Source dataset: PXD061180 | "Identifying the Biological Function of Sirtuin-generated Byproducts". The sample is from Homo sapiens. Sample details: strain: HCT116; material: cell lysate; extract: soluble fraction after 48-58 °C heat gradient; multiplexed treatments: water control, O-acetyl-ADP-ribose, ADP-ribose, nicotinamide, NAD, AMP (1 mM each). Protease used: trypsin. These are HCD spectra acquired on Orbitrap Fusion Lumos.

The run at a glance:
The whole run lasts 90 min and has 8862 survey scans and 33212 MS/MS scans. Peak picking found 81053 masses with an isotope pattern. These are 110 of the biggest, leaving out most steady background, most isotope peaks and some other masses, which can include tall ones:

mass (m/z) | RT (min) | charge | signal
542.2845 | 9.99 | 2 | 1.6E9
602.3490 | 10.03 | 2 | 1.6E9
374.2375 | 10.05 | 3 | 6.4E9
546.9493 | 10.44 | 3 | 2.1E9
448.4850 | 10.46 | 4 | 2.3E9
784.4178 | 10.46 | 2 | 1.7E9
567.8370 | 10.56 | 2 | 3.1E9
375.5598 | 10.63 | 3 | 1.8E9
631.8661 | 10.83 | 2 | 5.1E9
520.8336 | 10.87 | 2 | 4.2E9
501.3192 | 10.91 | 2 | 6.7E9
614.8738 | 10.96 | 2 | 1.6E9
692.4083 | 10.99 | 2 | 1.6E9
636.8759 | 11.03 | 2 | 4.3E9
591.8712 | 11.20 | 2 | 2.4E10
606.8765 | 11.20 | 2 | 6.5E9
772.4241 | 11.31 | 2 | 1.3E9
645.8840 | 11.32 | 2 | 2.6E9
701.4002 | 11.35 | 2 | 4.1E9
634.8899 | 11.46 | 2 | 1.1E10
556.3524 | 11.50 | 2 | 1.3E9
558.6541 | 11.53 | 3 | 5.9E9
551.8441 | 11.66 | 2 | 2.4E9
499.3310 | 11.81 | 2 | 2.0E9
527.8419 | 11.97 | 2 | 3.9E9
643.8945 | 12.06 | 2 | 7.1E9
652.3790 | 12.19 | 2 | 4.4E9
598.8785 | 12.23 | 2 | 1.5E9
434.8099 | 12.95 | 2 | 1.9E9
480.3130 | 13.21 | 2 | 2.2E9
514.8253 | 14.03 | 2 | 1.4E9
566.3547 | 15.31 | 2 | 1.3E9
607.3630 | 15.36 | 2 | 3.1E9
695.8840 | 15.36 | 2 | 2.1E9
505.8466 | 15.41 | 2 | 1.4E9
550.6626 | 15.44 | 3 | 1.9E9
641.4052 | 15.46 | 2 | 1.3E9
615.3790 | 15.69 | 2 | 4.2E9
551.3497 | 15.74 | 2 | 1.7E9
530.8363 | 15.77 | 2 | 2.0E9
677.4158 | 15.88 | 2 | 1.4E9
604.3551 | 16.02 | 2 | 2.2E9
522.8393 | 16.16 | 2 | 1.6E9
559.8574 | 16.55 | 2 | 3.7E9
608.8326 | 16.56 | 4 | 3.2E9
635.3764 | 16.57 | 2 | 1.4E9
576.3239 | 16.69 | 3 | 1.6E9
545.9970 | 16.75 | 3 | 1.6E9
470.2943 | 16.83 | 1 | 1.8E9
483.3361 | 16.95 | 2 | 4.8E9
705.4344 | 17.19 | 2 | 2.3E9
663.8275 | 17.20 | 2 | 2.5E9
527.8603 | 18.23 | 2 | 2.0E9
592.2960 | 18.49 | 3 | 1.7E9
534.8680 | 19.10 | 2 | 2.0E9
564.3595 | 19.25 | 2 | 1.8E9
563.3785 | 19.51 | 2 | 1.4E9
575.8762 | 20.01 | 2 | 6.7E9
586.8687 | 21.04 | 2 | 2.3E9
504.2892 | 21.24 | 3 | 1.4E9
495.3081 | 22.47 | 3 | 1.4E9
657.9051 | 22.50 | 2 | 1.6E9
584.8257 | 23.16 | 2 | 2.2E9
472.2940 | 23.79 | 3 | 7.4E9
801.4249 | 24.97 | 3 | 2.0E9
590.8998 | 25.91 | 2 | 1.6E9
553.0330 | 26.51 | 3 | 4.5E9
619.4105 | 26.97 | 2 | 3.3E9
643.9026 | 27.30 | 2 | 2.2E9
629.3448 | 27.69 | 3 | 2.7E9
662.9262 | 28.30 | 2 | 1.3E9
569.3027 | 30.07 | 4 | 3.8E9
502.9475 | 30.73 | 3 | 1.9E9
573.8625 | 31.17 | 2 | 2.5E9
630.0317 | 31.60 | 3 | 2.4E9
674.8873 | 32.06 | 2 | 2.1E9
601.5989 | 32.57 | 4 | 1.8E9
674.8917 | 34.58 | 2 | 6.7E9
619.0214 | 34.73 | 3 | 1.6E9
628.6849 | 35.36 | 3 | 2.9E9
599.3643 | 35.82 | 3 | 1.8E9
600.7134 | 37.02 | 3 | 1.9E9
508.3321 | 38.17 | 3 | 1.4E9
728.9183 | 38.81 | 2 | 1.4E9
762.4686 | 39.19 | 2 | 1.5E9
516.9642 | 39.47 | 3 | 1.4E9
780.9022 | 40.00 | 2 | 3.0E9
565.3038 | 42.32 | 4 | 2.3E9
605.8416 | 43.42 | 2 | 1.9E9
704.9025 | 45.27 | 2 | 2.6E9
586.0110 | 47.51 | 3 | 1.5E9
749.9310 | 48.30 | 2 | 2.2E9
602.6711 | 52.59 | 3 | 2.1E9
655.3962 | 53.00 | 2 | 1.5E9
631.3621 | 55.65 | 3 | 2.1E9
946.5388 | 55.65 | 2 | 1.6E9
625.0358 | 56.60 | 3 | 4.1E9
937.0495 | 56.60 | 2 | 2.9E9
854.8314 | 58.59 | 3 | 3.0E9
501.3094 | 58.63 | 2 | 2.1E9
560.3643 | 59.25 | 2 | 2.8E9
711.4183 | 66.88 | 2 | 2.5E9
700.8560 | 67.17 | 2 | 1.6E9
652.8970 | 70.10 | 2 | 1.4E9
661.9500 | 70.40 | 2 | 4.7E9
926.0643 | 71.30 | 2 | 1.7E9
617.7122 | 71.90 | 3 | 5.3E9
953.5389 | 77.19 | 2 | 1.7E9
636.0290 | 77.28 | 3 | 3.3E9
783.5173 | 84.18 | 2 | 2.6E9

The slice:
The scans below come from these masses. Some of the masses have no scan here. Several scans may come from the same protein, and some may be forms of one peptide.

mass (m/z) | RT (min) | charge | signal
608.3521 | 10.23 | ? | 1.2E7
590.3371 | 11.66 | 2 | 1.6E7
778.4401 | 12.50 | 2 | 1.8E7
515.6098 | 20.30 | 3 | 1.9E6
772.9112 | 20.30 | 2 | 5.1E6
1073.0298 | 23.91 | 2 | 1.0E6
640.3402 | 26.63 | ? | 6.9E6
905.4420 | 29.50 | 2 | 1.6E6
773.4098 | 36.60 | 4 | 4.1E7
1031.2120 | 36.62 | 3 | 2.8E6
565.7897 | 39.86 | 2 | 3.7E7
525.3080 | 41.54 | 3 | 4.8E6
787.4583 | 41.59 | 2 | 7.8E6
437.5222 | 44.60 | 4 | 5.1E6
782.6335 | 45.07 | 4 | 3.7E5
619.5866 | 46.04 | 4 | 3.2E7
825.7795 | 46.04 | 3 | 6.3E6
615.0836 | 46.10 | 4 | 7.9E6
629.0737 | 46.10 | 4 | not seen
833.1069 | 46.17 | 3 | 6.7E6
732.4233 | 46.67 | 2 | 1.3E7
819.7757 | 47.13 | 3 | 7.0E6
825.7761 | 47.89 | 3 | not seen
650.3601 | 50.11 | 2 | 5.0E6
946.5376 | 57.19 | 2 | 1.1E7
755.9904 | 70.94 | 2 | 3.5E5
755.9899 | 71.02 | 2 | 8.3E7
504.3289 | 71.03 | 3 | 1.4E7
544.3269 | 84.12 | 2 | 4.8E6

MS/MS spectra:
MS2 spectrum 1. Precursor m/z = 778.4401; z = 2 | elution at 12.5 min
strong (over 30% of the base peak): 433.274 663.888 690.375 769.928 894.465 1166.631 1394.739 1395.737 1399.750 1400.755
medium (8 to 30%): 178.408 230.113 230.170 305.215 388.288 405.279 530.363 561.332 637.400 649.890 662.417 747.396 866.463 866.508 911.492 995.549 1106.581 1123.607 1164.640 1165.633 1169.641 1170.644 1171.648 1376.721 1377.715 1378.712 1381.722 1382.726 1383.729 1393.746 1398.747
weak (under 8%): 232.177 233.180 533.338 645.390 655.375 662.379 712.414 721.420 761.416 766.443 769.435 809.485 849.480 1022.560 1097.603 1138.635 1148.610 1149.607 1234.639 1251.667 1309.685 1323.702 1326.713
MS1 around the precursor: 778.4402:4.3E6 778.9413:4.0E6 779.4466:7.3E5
Marked peaks: 230.113 y2 | 662.417 y3 | 809.485 y4 | 866.508 y5 | 995.549 y6 | 1123.607 y7 | 433.274 b1 | 561.332 b2 | 690.375 b3 | 747.396 b4 | 894.465 b5 | 663.888 b6(2+) | 712.414 b7(2+) | 645.390 y3-NH3 | 849.480 y5-NH3 | 1106.581 y7-NH3 | 655.375 b6-NH3(2+) | 405.279 a1 | 533.338 a2 | 662.379 a3 | 769.435 precursor-H2O(2+) | 769.928 precursor-NH3(2+) | 637.400 internal GFK[TMTpro] | 766.443 internal EGFK[TMTpro] | 305.215 tag ion
Top hit: [TMTpro]-QQEGFK[TMTpro]PN, 99%

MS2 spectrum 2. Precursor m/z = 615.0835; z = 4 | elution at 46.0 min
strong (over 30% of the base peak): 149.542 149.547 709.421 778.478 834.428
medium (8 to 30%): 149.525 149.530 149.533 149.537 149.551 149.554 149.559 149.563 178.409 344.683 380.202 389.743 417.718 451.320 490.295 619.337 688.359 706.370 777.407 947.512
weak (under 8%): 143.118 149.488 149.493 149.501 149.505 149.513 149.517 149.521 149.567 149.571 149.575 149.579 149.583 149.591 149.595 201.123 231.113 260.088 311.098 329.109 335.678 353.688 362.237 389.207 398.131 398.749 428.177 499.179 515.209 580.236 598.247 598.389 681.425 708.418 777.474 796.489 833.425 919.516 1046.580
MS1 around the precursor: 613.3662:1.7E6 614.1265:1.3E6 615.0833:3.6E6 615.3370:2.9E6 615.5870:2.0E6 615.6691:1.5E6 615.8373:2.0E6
Marked peaks: none
Top hit: no peptide assigned

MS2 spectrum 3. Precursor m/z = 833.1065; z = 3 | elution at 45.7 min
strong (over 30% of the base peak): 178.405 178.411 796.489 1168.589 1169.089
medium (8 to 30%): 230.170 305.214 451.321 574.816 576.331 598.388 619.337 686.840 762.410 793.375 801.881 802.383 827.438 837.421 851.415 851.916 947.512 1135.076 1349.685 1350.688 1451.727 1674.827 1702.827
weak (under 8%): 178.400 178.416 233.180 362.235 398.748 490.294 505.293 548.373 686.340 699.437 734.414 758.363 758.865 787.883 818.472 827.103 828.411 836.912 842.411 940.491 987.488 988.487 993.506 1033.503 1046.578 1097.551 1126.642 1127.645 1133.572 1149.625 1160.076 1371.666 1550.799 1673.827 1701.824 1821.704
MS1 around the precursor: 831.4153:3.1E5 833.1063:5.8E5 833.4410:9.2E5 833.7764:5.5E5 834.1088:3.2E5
Marked peaks: 451.321 y1 | 598.388 y2 | 699.437 y3 | 796.489 y4 | 398.748 y4(2+) | 1126.642 y8 | 1350.688 y10 | 1451.727 y11 | 1550.799 y12 | 362.235 b1 | 490.294 b2 | 619.337 b3 | 947.512 b7 | 1046.578 b8 | 1371.666 b11 | 1701.824 b15 | 1673.827 a15 | 827.103 precursor-H2O(3+) | 827.438 precursor-NH3(3+) | 305.214 tag ion | 1127.645 y8 13C | 1674.827 a15 13C | 1702.827 b15 13C
Top hit: [TMTpro]-GQESAGIVTSDGSSVPTFK[TMTpro] with a sodium ion in place of a proton (+21.982 Da); the site is not settled, 90%

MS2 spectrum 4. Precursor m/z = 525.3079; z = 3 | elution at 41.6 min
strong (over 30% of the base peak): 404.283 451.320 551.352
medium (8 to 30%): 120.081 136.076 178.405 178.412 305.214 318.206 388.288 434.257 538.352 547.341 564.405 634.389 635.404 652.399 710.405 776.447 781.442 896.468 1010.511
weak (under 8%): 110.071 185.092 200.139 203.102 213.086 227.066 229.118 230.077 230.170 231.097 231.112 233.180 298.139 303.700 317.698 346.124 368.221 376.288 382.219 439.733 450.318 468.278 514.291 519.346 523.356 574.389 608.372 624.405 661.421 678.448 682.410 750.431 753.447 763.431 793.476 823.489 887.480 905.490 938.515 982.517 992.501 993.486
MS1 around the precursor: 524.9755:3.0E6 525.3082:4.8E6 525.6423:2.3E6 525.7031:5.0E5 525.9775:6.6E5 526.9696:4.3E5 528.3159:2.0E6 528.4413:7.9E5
Marked peaks: 451.320 y1 | 564.405 y2 | 678.448 y3 | 793.476 y4 | 404.283 b1 | 551.352 b2 | 652.399 b3 | 781.442 b4 | 896.468 b5 | 1010.511 b6 | 661.421 y3-NH3 | 776.447 y4-NH3 | 905.490 y5-NH3 | 634.389 b3-H2O | 763.431 b4-H2O | 992.501 b6-H2O | 993.486 b6-NH3 | 376.288 a1 | 523.356 a2 | 624.405 a3 | 753.447 a4 | 982.517 a6 | 203.102 internal TE-CO | 213.086 internal TE-H2O | 230.077 internal DN | 231.097 internal TE | 346.124 internal TED | 120.081 immonium F | 305.214 tag ion
Top hit: [TMTpro]-VFTEDNLK[TMTpro], 99%

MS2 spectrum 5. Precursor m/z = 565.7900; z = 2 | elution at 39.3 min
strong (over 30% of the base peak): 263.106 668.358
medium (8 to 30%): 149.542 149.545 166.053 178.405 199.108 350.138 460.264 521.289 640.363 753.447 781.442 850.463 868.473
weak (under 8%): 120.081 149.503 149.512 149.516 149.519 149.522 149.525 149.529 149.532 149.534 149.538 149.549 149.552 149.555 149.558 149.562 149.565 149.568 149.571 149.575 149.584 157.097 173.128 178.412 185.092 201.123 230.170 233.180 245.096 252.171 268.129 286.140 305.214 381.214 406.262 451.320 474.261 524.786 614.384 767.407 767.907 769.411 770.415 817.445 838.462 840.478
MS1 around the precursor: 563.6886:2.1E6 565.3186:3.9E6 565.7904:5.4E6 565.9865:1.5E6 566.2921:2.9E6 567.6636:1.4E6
Marked peaks: 166.053 y1 | 263.106 y2 | 350.138 y3 | 406.262 b1 | 521.289 b2 | 668.358 b3 | 781.442 b4 | 868.473 b5 | 199.108 y2-CH4SO | 245.096 y2-H2O | 286.140 y3-CH4SO | 850.463 b5-H2O | 640.363 a3 | 753.447 a4 | 840.478 a5 | 157.097 internal SP-CO | 173.128 internal LS-CO | 185.092 internal SP | 201.123 internal LS | 120.081 immonium F | 305.214 tag ion
Top hit: [TMTpro]-TDFLSPM[Oxidation], 99%

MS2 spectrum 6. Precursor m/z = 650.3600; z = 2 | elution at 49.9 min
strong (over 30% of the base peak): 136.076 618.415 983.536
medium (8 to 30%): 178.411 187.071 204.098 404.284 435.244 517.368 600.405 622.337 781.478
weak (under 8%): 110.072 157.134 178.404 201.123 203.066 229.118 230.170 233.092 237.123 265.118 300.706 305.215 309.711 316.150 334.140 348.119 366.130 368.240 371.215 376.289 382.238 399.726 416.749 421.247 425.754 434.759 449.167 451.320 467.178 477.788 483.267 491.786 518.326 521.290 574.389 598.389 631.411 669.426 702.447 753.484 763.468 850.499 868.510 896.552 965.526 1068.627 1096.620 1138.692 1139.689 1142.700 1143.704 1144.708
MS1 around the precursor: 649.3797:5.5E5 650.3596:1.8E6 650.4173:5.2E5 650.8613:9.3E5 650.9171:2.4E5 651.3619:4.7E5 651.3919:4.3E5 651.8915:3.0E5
Marked peaks: 204.098 y2 | 404.284 b1 | 517.368 b2 | 618.415 b3 | 781.478 b4 | 868.510 b5 | 983.536 b6 | 1096.620 b7 | 187.071 y2-NH3 | 600.405 b3-H2O | 763.468 b4-H2O | 850.499 b5-H2O | 965.526 b6-H2O | 376.289 a1 | 753.484 a4 | 1068.627 a7 | 201.123 internal DL-CO | 203.066 internal SD | 229.118 internal DL | 237.123 internal TY-CO | 265.118 internal TY | 316.150 internal SDL | 348.119 internal YSD-H2O | 366.130 internal YSD | 467.178 internal TYSD | 136.076 immonium Y | 305.215 tag ion
Top hit: [TMTpro]-VLTYSDLAN, 99%

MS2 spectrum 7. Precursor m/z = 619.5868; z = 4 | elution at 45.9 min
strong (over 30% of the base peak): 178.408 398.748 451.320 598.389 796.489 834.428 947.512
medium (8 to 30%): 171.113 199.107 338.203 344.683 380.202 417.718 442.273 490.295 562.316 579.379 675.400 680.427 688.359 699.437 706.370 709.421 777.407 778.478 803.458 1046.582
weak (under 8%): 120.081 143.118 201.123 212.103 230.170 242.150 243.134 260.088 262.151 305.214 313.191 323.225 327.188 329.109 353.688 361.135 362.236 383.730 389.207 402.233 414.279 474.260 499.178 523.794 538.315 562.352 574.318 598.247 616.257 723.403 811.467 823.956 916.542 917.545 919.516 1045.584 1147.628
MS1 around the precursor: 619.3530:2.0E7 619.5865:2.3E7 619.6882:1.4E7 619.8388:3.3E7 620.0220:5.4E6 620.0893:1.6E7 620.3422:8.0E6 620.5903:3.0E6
Compared with scan 3, the neutral mass is about 21.98 Da lighter. Recurring here: scan 3's b2, b7, b8, y1, y2, y3, y4 and y4(2+).
Marked peaks: 451.320 y1 | 598.389 y2 | 699.437 y3 | 796.489 y4 | 398.748 y4(2+) | 362.236 b1 | 490.295 b2 | 706.370 b4 | 777.407 b5 | 834.428 b6 | 947.512 b7 | 1046.582 b8 | 1147.628 b9 | 778.478 y4-H2O | 688.359 b4-H2O | 919.516 a7 | 143.118 internal GI-CO | 171.113 internal GI | 199.107 internal PT | 201.123 internal VT | 242.150 internal AGI | 260.088 internal SDG | 361.135 internal TSDG | 120.081 immonium F | 305.214 tag ion
Top hit: [TMTpro]-GQESAGIVTSDGSSVPTFK[TMTpro], 99%

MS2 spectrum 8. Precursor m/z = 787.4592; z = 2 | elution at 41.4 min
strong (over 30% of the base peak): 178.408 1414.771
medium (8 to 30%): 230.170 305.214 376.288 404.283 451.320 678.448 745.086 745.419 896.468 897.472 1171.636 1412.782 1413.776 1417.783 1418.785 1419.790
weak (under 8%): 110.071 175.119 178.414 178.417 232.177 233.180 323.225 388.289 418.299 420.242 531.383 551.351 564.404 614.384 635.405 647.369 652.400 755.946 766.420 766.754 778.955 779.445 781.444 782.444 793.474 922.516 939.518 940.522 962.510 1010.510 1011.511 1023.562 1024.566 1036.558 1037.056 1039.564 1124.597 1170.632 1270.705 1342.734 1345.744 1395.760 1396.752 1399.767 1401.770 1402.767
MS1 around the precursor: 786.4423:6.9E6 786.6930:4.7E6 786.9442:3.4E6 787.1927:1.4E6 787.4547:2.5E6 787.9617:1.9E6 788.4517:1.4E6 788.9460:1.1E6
Same neutral mass as scan 4, at another charge and at about the same time. Shared peaks include scan 4's b3, b4, b5, b6, y1, y2, y3 and y4.
Marked peaks: 451.320 y1 | 564.404 y2 | 678.448 y3 | 793.474 y4 | 922.516 y5 | 1023.562 y6 | 1170.632 y7 | 404.283 b1 | 551.351 b2 | 652.400 b3 | 781.444 b4 | 896.468 b5 | 1010.510 b6 | 376.288 a1 | 305.214 tag ion | 1011.511 b6 13C | 1024.566 y6 13C
Top hit: [TMTpro]-VFTEDNLK[TMTpro], 99%

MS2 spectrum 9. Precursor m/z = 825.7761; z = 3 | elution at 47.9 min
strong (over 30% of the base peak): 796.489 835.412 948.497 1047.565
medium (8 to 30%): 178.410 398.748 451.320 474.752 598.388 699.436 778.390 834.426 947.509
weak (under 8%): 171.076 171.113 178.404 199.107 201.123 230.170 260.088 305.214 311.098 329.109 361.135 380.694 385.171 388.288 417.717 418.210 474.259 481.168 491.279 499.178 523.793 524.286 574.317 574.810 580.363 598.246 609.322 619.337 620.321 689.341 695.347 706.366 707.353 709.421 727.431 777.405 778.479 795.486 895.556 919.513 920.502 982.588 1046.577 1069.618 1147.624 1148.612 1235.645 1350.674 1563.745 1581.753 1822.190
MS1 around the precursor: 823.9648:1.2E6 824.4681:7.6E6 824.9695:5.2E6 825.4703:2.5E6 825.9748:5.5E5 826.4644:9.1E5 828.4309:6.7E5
The same neutral mass as scan 7, at another charge, but 2 min later. The peaks in common include scan 7's b7, b8, b9, y1, y2, y3, y4 and y4(2+).
Marked peaks: 451.320 y1 | 598.388 y2 | 699.436 y3 | 796.489 y4 | 398.748 y4(2+) | 895.556 y5 | 982.588 y6 | 1069.618 y7 | 619.337 b3 | 706.366 b4 | 777.405 b5 | 834.426 b6 | 947.509 b7 | 1046.577 b8 | 1147.624 b9 | 778.479 y4-H2O | 689.341 b4-NH3 | 1563.745 b14-NH3 | 919.513 a7 | 171.113 internal GI | 199.107 internal PT | 201.123 internal VT | 260.088 internal SDG | 361.135 internal TSDG | 305.214 tag ion
Top hit: [TMTpro]-GQESAGIVTSDGSSVPTFK[TMTpro], 98%

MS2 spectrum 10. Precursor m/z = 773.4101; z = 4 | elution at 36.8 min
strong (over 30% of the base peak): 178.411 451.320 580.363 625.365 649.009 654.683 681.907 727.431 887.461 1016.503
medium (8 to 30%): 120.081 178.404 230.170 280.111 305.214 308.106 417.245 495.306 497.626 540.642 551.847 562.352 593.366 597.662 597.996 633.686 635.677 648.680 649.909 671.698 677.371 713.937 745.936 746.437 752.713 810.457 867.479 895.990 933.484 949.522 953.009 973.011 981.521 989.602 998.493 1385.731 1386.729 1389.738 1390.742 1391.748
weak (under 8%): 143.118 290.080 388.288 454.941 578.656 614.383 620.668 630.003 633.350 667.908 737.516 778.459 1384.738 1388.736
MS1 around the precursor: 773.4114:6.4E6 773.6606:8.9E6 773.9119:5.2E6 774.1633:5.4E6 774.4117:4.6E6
Marked peaks: 451.320 y1 | 580.363 y2 | 727.431 y3 | 887.461 y4 | 1016.503 y5 | 737.516 b1 | 989.602 b3 | 495.306 b3(2+) | 551.847 b4(2+) | 625.365 b5(2+) | 417.245 b5(3+) | 681.907 b6(2+) | 454.941 b6(3+) | 745.936 b7(2+) | 497.626 b7(3+) | 810.457 b8(2+) | 540.642 b8(3+) | 867.479 b9(2+) | 578.656 b9(3+) | 895.990 b10(2+) | 597.662 b10(3+) | 953.009 b11(2+) | 635.677 b11(3+) | 981.521 b12(2+) | 654.683 b12(3+) | 562.352 y2-H2O | 998.493 y5-H2O | 973.011 b12-NH3(2+) | 280.111 internal C[Carbamidomethyl]F-CO | 290.080 internal EC[Carbamidomethyl] | 308.106 internal C[Carbamidomethyl]F | 120.081 immonium F | 305.214 tag ion | 597.996 b10(3+) 13C | 746.437 b7(2+) 13C
Top hit: [TMTpro]-K[TMTpro]HDIM[Oxidation]IQENGNGLEC[Carbamidomethyl]FEK[TMTpro], 99%

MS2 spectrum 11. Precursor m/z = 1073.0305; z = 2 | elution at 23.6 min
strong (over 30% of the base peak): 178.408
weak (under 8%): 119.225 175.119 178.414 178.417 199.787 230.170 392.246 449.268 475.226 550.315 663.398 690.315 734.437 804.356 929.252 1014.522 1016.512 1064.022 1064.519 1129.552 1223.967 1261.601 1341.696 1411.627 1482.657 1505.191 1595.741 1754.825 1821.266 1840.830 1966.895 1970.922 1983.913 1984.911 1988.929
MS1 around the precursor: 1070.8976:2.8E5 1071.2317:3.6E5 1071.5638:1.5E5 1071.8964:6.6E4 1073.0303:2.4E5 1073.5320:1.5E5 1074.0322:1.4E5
Marked peaks: none
Top hit: none found

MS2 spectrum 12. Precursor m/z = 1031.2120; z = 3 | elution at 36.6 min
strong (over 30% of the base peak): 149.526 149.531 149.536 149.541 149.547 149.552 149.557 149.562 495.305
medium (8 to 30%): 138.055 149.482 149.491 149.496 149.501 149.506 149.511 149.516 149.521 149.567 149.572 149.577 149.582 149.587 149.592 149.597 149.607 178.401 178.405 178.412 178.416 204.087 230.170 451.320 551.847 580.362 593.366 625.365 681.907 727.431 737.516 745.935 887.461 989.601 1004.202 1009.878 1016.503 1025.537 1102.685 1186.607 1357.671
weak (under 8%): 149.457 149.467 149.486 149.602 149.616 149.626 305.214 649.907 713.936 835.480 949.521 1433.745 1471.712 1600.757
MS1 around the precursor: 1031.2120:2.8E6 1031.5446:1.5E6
Marked peaks: 451.320 y1 | 580.362 y2 | 727.431 y3 | 887.461 y4 | 1016.503 y5 | 1186.607 y7 | 1357.671 y9 | 1471.712 y10 | 1600.757 y11 | 737.516 b1 | 989.601 b3 | 495.305 b3(2+) | 1102.685 b4 | 551.847 b4(2+) | 625.365 b5(2+) | 681.907 b6(2+) | 745.935 b7(2+) | 305.214 tag ion
Top hit: [TMTpro]-K[TMTpro]HDIM[Oxidation]IQENGNGLEC[Carbamidomethyl]FEK[TMTpro] via the M+1 peak, 99%

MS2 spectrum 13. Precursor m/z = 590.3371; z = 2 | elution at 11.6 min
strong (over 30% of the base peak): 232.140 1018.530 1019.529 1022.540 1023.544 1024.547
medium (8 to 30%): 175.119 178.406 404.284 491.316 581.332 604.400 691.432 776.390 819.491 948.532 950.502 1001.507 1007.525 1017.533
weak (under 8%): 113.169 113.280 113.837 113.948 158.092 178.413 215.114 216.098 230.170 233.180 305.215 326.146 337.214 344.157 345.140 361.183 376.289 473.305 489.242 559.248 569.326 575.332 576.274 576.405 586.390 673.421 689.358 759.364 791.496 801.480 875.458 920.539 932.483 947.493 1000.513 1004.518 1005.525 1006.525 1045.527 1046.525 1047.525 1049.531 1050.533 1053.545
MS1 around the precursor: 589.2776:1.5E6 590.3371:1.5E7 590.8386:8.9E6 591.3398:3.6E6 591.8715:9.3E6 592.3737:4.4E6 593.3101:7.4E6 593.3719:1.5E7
Marked peaks: 175.119 y1 | 232.140 y2 | 361.183 y3 | 489.242 y4 | 576.274 y5 | 689.358 y6 | 776.390 y7 | 404.284 b1 | 491.316 b2 | 604.400 b3 | 691.432 b4 | 819.491 b5 | 948.532 b6 | 158.092 y1-NH3 | 215.114 y2-NH3 | 344.157 y3-NH3 | 559.248 y5-NH3 | 759.364 y7-NH3 | 473.305 b2-H2O | 586.390 b3-H2O | 673.421 b4-H2O | 801.480 b5-H2O | 376.289 a1 | 576.405 a3 | 791.496 a5 | 920.539 a6 | 581.332 precursor-H2O(2+) | 345.140 internal SQE | 305.215 tag ion
Top hit: [TMTpro]-VSLSQEGR, 99%

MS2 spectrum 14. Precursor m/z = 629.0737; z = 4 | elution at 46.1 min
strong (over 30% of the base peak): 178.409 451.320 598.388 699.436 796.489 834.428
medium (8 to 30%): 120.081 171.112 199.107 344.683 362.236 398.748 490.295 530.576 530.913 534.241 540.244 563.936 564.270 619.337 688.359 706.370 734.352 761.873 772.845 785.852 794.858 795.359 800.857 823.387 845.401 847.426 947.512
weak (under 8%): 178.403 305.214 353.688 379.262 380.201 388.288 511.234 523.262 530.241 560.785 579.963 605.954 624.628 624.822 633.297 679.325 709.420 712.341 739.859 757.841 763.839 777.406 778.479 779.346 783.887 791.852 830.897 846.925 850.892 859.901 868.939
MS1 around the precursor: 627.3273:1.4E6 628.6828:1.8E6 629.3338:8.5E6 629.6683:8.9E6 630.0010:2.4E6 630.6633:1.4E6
Relative to scan 7, this peptide measures about 37.95 Da heavier. The peaks in common include scan 7's b5, b6, b7, y1, y2, y3, y4 and y4(2+).
Marked peaks: 451.320 y1 | 598.388 y2 | 699.436 y3 | 796.489 y4 | 398.748 y4(2+) | 734.352 y11(2+) | 783.887 y12(2+) | 868.939 y14(2+) | 362.236 b1 | 490.295 b2 | 619.337 b3 | 706.370 b4 | 777.406 b5 | 834.428 b6 | 947.512 b7 | 778.479 y4-H2O | 688.359 b4-H2O | 624.822 precursor-NH3(4+) | 171.112 internal GI | 199.107 internal PT | 120.081 immonium F | 305.214 tag ion
Top hit: [TMTpro]-GQESAGIVTSDGSSVPTFK[TMTpro] with a calcium ion in place of two protons (+37.947 Da) (unlocalised), 90%

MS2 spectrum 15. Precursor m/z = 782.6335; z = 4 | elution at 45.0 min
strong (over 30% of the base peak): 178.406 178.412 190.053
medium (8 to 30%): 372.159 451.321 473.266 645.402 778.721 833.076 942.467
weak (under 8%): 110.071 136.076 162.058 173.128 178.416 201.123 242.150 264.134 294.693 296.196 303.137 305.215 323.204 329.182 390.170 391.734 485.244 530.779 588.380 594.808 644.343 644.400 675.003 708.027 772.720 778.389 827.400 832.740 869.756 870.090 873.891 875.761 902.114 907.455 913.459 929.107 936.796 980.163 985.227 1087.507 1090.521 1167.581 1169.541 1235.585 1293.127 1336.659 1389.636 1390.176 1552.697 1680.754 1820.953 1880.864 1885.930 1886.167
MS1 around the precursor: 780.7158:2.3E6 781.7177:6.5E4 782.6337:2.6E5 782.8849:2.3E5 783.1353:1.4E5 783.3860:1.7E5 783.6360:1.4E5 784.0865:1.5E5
Marked peaks: 451.321 y1 | 588.380 y2 | 294.693 y2(2+) | 645.402 y3 | 323.204 y3(2+) | 391.734 y4(2+) | 473.266 y5(2+) | 530.779 y6(2+) | 594.808 y7(2+) | 644.343 y8(2+) | 675.003 y14(3+) | 708.027 y15(3+) | 1167.581 y17(2+) | 778.721 y17(3+) | 833.076 y18(3+) | 875.761 y19(3+) | 913.459 y20(3+) | 942.467 y21(3+) | 980.163 y22(3+) | 190.053 b1 | 303.137 b2 | 390.170 b3 | 372.159 b3-H2O | 485.244 b4-H2O | 1087.507 b9-H2O | 162.058 a1 | 173.128 internal LS-CO | 201.123 internal LS | 242.150 internal LQ | 329.182 internal SLQ | 110.071 immonium H | 136.076 immonium Y | 305.215 tag ion
Top hit: [Acetyl]-M[Oxidation]LSLQYPDVYRDETAVQDYHGHK[TMTpro], 99%

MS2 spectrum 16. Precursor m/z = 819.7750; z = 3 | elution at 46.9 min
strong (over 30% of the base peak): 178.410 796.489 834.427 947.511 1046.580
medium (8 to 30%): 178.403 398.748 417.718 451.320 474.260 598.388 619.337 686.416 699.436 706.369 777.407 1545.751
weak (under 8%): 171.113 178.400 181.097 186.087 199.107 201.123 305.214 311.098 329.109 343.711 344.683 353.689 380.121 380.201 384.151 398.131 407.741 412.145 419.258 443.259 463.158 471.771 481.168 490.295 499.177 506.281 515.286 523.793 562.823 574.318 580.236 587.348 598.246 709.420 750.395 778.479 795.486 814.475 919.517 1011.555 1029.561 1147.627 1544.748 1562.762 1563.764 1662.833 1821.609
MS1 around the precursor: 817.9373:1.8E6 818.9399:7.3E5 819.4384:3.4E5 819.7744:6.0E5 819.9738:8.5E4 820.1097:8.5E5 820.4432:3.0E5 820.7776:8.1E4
Marked peaks: 451.320 y1 | 598.388 y2 | 699.436 y3 | 796.489 y4 | 398.748 y4(2+) | 490.295 b2 | 619.337 b3 | 706.369 b4 | 777.407 b5 | 834.427 b6 | 947.511 b7 | 1046.580 b8 | 1147.627 b9 | 1562.762 b14 | 778.479 y4-H2O | 1029.561 b8-NH3 | 1544.748 b14-H2O | 919.517 a7 | 171.113 internal GI | 181.097 internal PT-H2O | 199.107 internal PT | 201.123 internal VT | 329.109 internal SD[Dehydrated]GS | 305.214 tag ion | 1545.751 b14-H2O 13C | 1563.764 b14 13C
Top hit: [TMTpro]-GQESAGIVTSD[Dehydrated]GSSVPTFK[TMTpro], 30%; else [TMTpro]-GQESAGIVTS[Dehydrated]DGSSVPTFK[TMTpro], 20%; else [TMTpro]-GQESAGIVTSDGS[Dehydrated]SVPTFK[TMTpro], 20%; else [TMTpro]-GQESAGIVTSDGSS[Dehydrated]VPTFK[TMTpro], 20%
The doubt is over which residue is modified.

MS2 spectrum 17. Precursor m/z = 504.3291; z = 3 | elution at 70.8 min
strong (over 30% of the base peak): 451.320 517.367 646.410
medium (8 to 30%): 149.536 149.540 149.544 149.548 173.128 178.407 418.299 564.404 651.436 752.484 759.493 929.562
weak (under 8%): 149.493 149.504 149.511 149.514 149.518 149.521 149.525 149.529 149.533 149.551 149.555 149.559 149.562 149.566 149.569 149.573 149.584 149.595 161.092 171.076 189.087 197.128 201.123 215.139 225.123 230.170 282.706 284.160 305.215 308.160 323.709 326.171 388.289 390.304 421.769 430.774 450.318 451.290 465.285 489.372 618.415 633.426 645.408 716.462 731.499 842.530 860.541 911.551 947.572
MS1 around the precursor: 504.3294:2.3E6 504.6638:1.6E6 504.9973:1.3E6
Marked peaks: 451.320 y1 | 564.404 y2 | 282.706 y2(2+) | 651.436 y3 | 752.484 y4 | 418.299 b1 | 517.367 b2 | 646.410 b3 | 759.493 b4 | 860.541 b5 | 947.572 b6 | 633.426 y3-H2O | 842.530 b5-H2O | 929.562 b6-H2O | 390.304 a1 | 489.372 a2 | 618.415 a3 | 731.499 a4 | 161.092 internal TS-CO | 171.076 internal TS-H2O | 173.128 internal SL-CO | 189.087 internal TS | 197.128 internal LT-H2O | 201.123 internal SL | 215.139 internal LT | 305.215 tag ion
Top hit: [TMTpro]-LVELTSLK[TMTpro], 99%

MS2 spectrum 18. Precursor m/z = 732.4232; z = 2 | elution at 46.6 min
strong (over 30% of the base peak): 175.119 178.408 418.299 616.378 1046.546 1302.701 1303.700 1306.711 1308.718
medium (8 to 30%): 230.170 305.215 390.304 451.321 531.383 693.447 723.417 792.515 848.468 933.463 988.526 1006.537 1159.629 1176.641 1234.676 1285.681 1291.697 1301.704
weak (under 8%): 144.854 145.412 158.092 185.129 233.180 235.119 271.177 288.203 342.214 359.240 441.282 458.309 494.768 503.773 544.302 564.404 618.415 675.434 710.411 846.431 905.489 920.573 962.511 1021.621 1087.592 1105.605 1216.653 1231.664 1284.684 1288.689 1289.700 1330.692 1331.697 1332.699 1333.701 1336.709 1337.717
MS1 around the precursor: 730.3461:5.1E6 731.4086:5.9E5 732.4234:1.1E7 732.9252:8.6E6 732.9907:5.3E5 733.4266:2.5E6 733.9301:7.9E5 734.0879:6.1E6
Marked peaks: 175.119 y1 | 288.203 y2 | 359.240 y3 | 458.309 y4 | 616.378 y6 | 846.431 y8 | 933.463 y9 | 1046.546 y10 | 418.299 b1 | 531.383 b2 | 618.415 b3 | 848.468 b5 | 905.489 b6 | 1006.537 b7 | 1105.605 b8 | 1176.641 b9 | 158.092 y1-NH3 | 271.177 y2-NH3 | 342.214 y3-NH3 | 441.282 y4-NH3 | 988.526 b7-H2O | 1087.592 b8-H2O | 390.304 a1 | 723.417 precursor-H2O(2+) | 185.129 internal AL | 305.215 tag ion
Top hit: [TMTpro]-ILSDDGTVALR, 99%

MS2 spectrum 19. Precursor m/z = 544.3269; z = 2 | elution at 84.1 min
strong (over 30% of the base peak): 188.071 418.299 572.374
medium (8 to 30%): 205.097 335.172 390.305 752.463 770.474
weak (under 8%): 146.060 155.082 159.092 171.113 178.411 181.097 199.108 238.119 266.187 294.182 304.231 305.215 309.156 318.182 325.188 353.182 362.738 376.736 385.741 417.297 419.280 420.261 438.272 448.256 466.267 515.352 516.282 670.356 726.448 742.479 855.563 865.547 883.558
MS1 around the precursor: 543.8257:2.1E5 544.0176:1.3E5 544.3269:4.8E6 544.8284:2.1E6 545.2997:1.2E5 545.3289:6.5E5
Marked peaks: 205.097 y1 | 318.182 y2 | 516.282 y4 | 670.356 y6 | 418.299 b1 | 515.352 b2 | 572.374 b3 | 770.474 b5 | 883.558 b6 | 752.463 b5-H2O | 865.547 b6-H2O | 390.305 a1 | 742.479 a5 | 855.563 a6 | 155.082 internal PG | 171.113 internal PT-CO | 181.097 internal PT-H2O | 199.108 internal PT | 353.182 internal PGPT | 466.267 internal PGPTL | 159.092 immonium W | 305.215 tag ion
Top hit: [TMTpro]-LPGPTLW, 95%

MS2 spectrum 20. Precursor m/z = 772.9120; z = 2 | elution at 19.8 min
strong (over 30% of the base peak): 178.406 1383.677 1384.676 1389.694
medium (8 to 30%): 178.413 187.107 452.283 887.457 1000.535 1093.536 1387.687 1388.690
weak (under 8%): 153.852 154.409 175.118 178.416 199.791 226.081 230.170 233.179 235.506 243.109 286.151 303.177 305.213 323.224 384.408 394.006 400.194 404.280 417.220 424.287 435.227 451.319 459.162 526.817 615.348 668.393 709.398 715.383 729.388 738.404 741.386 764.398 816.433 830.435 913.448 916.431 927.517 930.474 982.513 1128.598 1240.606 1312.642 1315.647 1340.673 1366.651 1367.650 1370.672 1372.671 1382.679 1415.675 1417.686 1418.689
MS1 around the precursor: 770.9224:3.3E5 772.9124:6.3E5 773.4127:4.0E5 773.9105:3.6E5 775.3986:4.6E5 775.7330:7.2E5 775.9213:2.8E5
Marked peaks: 175.118 y1 | 303.177 y2 | 417.220 y3 | 715.383 y6 | 816.433 y7 | 930.474 y8 | 1093.536 y9 | 452.283 b1 | 615.348 b2 | 729.388 b3 | 830.435 b4 | 887.457 b5 | 1000.535 b6 | 1128.598 b7 | 286.151 y2-NH3 | 400.194 y3-NH3 | 913.448 y8-NH3 | 424.287 a1 | 764.398 precursor-NH3(2+) | 305.213 tag ion
Top hit: [TMTpro]-FYNTGLQNQR, 99%

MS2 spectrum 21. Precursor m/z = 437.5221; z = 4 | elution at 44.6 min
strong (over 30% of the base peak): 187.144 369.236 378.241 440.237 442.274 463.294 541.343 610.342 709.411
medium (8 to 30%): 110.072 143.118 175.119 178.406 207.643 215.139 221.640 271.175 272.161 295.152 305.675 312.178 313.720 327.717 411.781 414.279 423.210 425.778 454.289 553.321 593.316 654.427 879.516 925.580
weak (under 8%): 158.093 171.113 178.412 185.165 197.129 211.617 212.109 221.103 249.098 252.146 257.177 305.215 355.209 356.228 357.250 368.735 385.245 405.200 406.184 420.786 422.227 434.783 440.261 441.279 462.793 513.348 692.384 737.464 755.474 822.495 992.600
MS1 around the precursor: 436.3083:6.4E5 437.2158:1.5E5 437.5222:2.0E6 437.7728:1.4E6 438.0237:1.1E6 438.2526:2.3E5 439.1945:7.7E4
Marked peaks: 175.119 y1 | 312.178 y2 | 440.237 y3 | 553.321 y4 | 610.342 y5 | 305.675 y5(2+) | 709.411 y6 | 355.209 y6(2+) | 822.495 y7 | 879.516 y8 | 440.261 y8(2+) | 992.600 y9 | 442.274 b1 | 221.640 b1(2+) | 541.343 b2 | 271.175 b2(2+) | 654.427 b3 | 327.717 b3(2+) | 755.474 b4 | 378.241 b4(2+) | 434.783 b5(2+) | 925.580 b6 | 463.294 b6(2+) | 158.093 y1-NH3 | 295.152 y2-NH3 | 422.227 y3-H2O | 423.210 y3-NH3 | 212.109 y3-NH3(2+) | 593.316 y5-NH3 | 692.384 y6-NH3 | 737.464 b4-H2O | 369.236 b4-H2O(2+) | 425.778 b5-H2O(2+) | 454.289 b6-H2O(2+) | 414.279 a1 | 513.348 a2 | 143.118 internal LG-CO | 171.113 internal LG | 187.144 internal IT-CO | 197.129 internal IT-H2O | 215.139 internal IT | 272.161 internal TLG | 385.245 internal ITLG | 110.072 immonium H | 305.215 tag ion
Top hit: [TMTpro]-HVITLGLVGLQHR, 99%

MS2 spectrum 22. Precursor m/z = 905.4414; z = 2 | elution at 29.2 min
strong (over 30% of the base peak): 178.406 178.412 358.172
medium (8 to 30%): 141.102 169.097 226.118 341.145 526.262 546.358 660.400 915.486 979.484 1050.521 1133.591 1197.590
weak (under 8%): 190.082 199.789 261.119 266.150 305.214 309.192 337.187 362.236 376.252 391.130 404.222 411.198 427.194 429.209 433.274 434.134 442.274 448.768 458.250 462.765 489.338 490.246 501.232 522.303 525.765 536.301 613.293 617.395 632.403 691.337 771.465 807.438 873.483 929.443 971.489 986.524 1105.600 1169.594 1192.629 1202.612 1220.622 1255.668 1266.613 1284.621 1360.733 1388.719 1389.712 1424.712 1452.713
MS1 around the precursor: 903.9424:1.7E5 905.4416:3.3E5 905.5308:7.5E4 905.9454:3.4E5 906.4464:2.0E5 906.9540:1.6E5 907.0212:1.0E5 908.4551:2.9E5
Marked peaks: 190.082 y2 | 261.119 y3 | 358.172 y4 | 429.209 y5 | 526.262 y6 | 613.293 y7 | 362.236 b1 | 433.274 b2 | 546.358 b3 | 660.400 b4 | 807.438 b5 | 979.484 b7 | 1050.521 b8 | 1197.590 b9 | 1284.621 b10 | 1452.713 b12 | 341.145 y4-NH3 | 915.486 b7-CH4SO | 986.524 b8-CH4SO | 1133.591 b9-CH4SO | 1220.622 b10-CH4SO | 1266.613 b10-H2O | 1388.719 b12-CH4SO | 632.403 a4 | 1169.594 a9 | 1424.712 a12 | 226.118 internal PAG | 266.150 internal PAP | 337.187 internal PAPA | 391.130 internal M[Oxidation]GDA | 434.134 internal NM[Oxidation]GD | 305.214 tag ion | 1389.712 b12-CH4SO 13C
Top hit: [TMTpro]-GAINM[Oxidation]GDAFSPAPAGN, 99%

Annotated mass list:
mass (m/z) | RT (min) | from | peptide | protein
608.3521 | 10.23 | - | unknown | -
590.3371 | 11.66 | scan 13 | [TMTpro]-VSLSQEGR | ACOT7
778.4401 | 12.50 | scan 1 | [TMTpro]-QQEGFK[TMTpro]PN | PSPC1
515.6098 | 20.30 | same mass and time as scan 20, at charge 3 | [TMTpro]-FYNTGLQNQR | PREP
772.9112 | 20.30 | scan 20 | [TMTpro]-FYNTGLQNQR | PREP
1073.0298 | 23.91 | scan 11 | unknown | -
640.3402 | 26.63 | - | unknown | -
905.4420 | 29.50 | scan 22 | [TMTpro]-GAINM[Oxidation]GDAFSPAPAGN | PSPC1
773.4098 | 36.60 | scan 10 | [TMTpro]-K[TMTpro]HDIM[Oxidation]IQENGNGLEC[Carbamidomethyl]FEK[TMTpro] | PPAT
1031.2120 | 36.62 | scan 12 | [TMTpro]-K[TMTpro]HDIM[Oxidation]IQENGNGLEC[Carbamidomethyl]FEK[TMTpro] via the M+1 peak | PPAT
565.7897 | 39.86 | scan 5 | [TMTpro]-TDFLSPM[Oxidation] | ACOT7
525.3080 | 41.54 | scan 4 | [TMTpro]-VFTEDNLK[TMTpro] | PPAT
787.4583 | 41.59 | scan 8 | [TMTpro]-VFTEDNLK[TMTpro] | PPAT
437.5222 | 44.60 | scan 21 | [TMTpro]-HVITLGLVGLQHR | PPAT
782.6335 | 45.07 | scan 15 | [Acetyl]-M[Oxidation]LSLQYPDVYRDETAVQDYHGHK[TMTpro] | PREP
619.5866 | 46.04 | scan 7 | [TMTpro]-GQESAGIVTSDGSSVPTFK[TMTpro] | PPAT
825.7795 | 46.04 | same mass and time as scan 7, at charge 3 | [TMTpro]-GQESAGIVTSDGSSVPTFK[TMTpro] | PPAT
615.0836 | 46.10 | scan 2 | unknown | -
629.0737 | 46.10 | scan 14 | [TMTpro]-GQESAGIVTSDGSSVPTFK[TMTpro] and a calcium ion in place of two protons (+37.947 Da), position not fixed by the fragments | PPAT
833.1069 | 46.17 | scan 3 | [TMTpro]-GQESAGIVTSDGSSVPTFK[TMTpro] with a sodium ion in place of a proton (+21.982 Da) (unlocalised) | PPAT
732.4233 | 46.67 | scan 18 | [TMTpro]-ILSDDGTVALR | PREP
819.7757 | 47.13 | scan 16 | [TMTpro]-GQESAGIVTSD[Dehydrated]GSSVPTFK[TMTpro] (site uncertain) | PPAT
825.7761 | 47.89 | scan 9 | [TMTpro]-GQESAGIVTSDGSSVPTFK[TMTpro] | PPAT
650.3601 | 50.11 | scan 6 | [TMTpro]-VLTYSDLAN | CHRAC1
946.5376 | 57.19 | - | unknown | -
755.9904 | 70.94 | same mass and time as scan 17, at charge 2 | [TMTpro]-LVELTSLK[TMTpro] | APRT
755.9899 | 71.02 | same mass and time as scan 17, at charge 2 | [TMTpro]-LVELTSLK[TMTpro] | APRT
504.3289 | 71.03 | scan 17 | [TMTpro]-LVELTSLK[TMTpro] | APRT
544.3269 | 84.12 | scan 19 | [TMTpro]-LPGPTLW | APRT

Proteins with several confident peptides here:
- Scans 1 and 22: 2 peptides of Paraspeckle component 1 (PSPC1, Q8WXF1). These scans cover residues 375-382 and 400-415 of its 523 residues.
- Scans 3, 4, 7, 8, 9, 10, 12, 14, 16 and 21: 4 peptides of Amidophosphoribosyltransferase (PPAT, Q06203). These scans cover residues 31-62, 73-80 and 482-499 of its 517 residues.
- Scans 5 and 13: 2 peptides of Cytosolic acyl coenzyme A thioester hydrolase (ACOT7, O00154). These scans cover residues 110-116 and 333-340 of its 380 residues.
- Scans 15, 18 and 20: 3 peptides of Prolyl endopeptidase (PREP, P48147). These scans cover residues 1-23, 89-98 and 118-128 of its 710 residues.
- Scans 17 and 19: 2 peptides of Adenine phosphoribosyltransferase (APRT, P07741). These scans cover residues 92-98 and 156-163 of its 180 residues.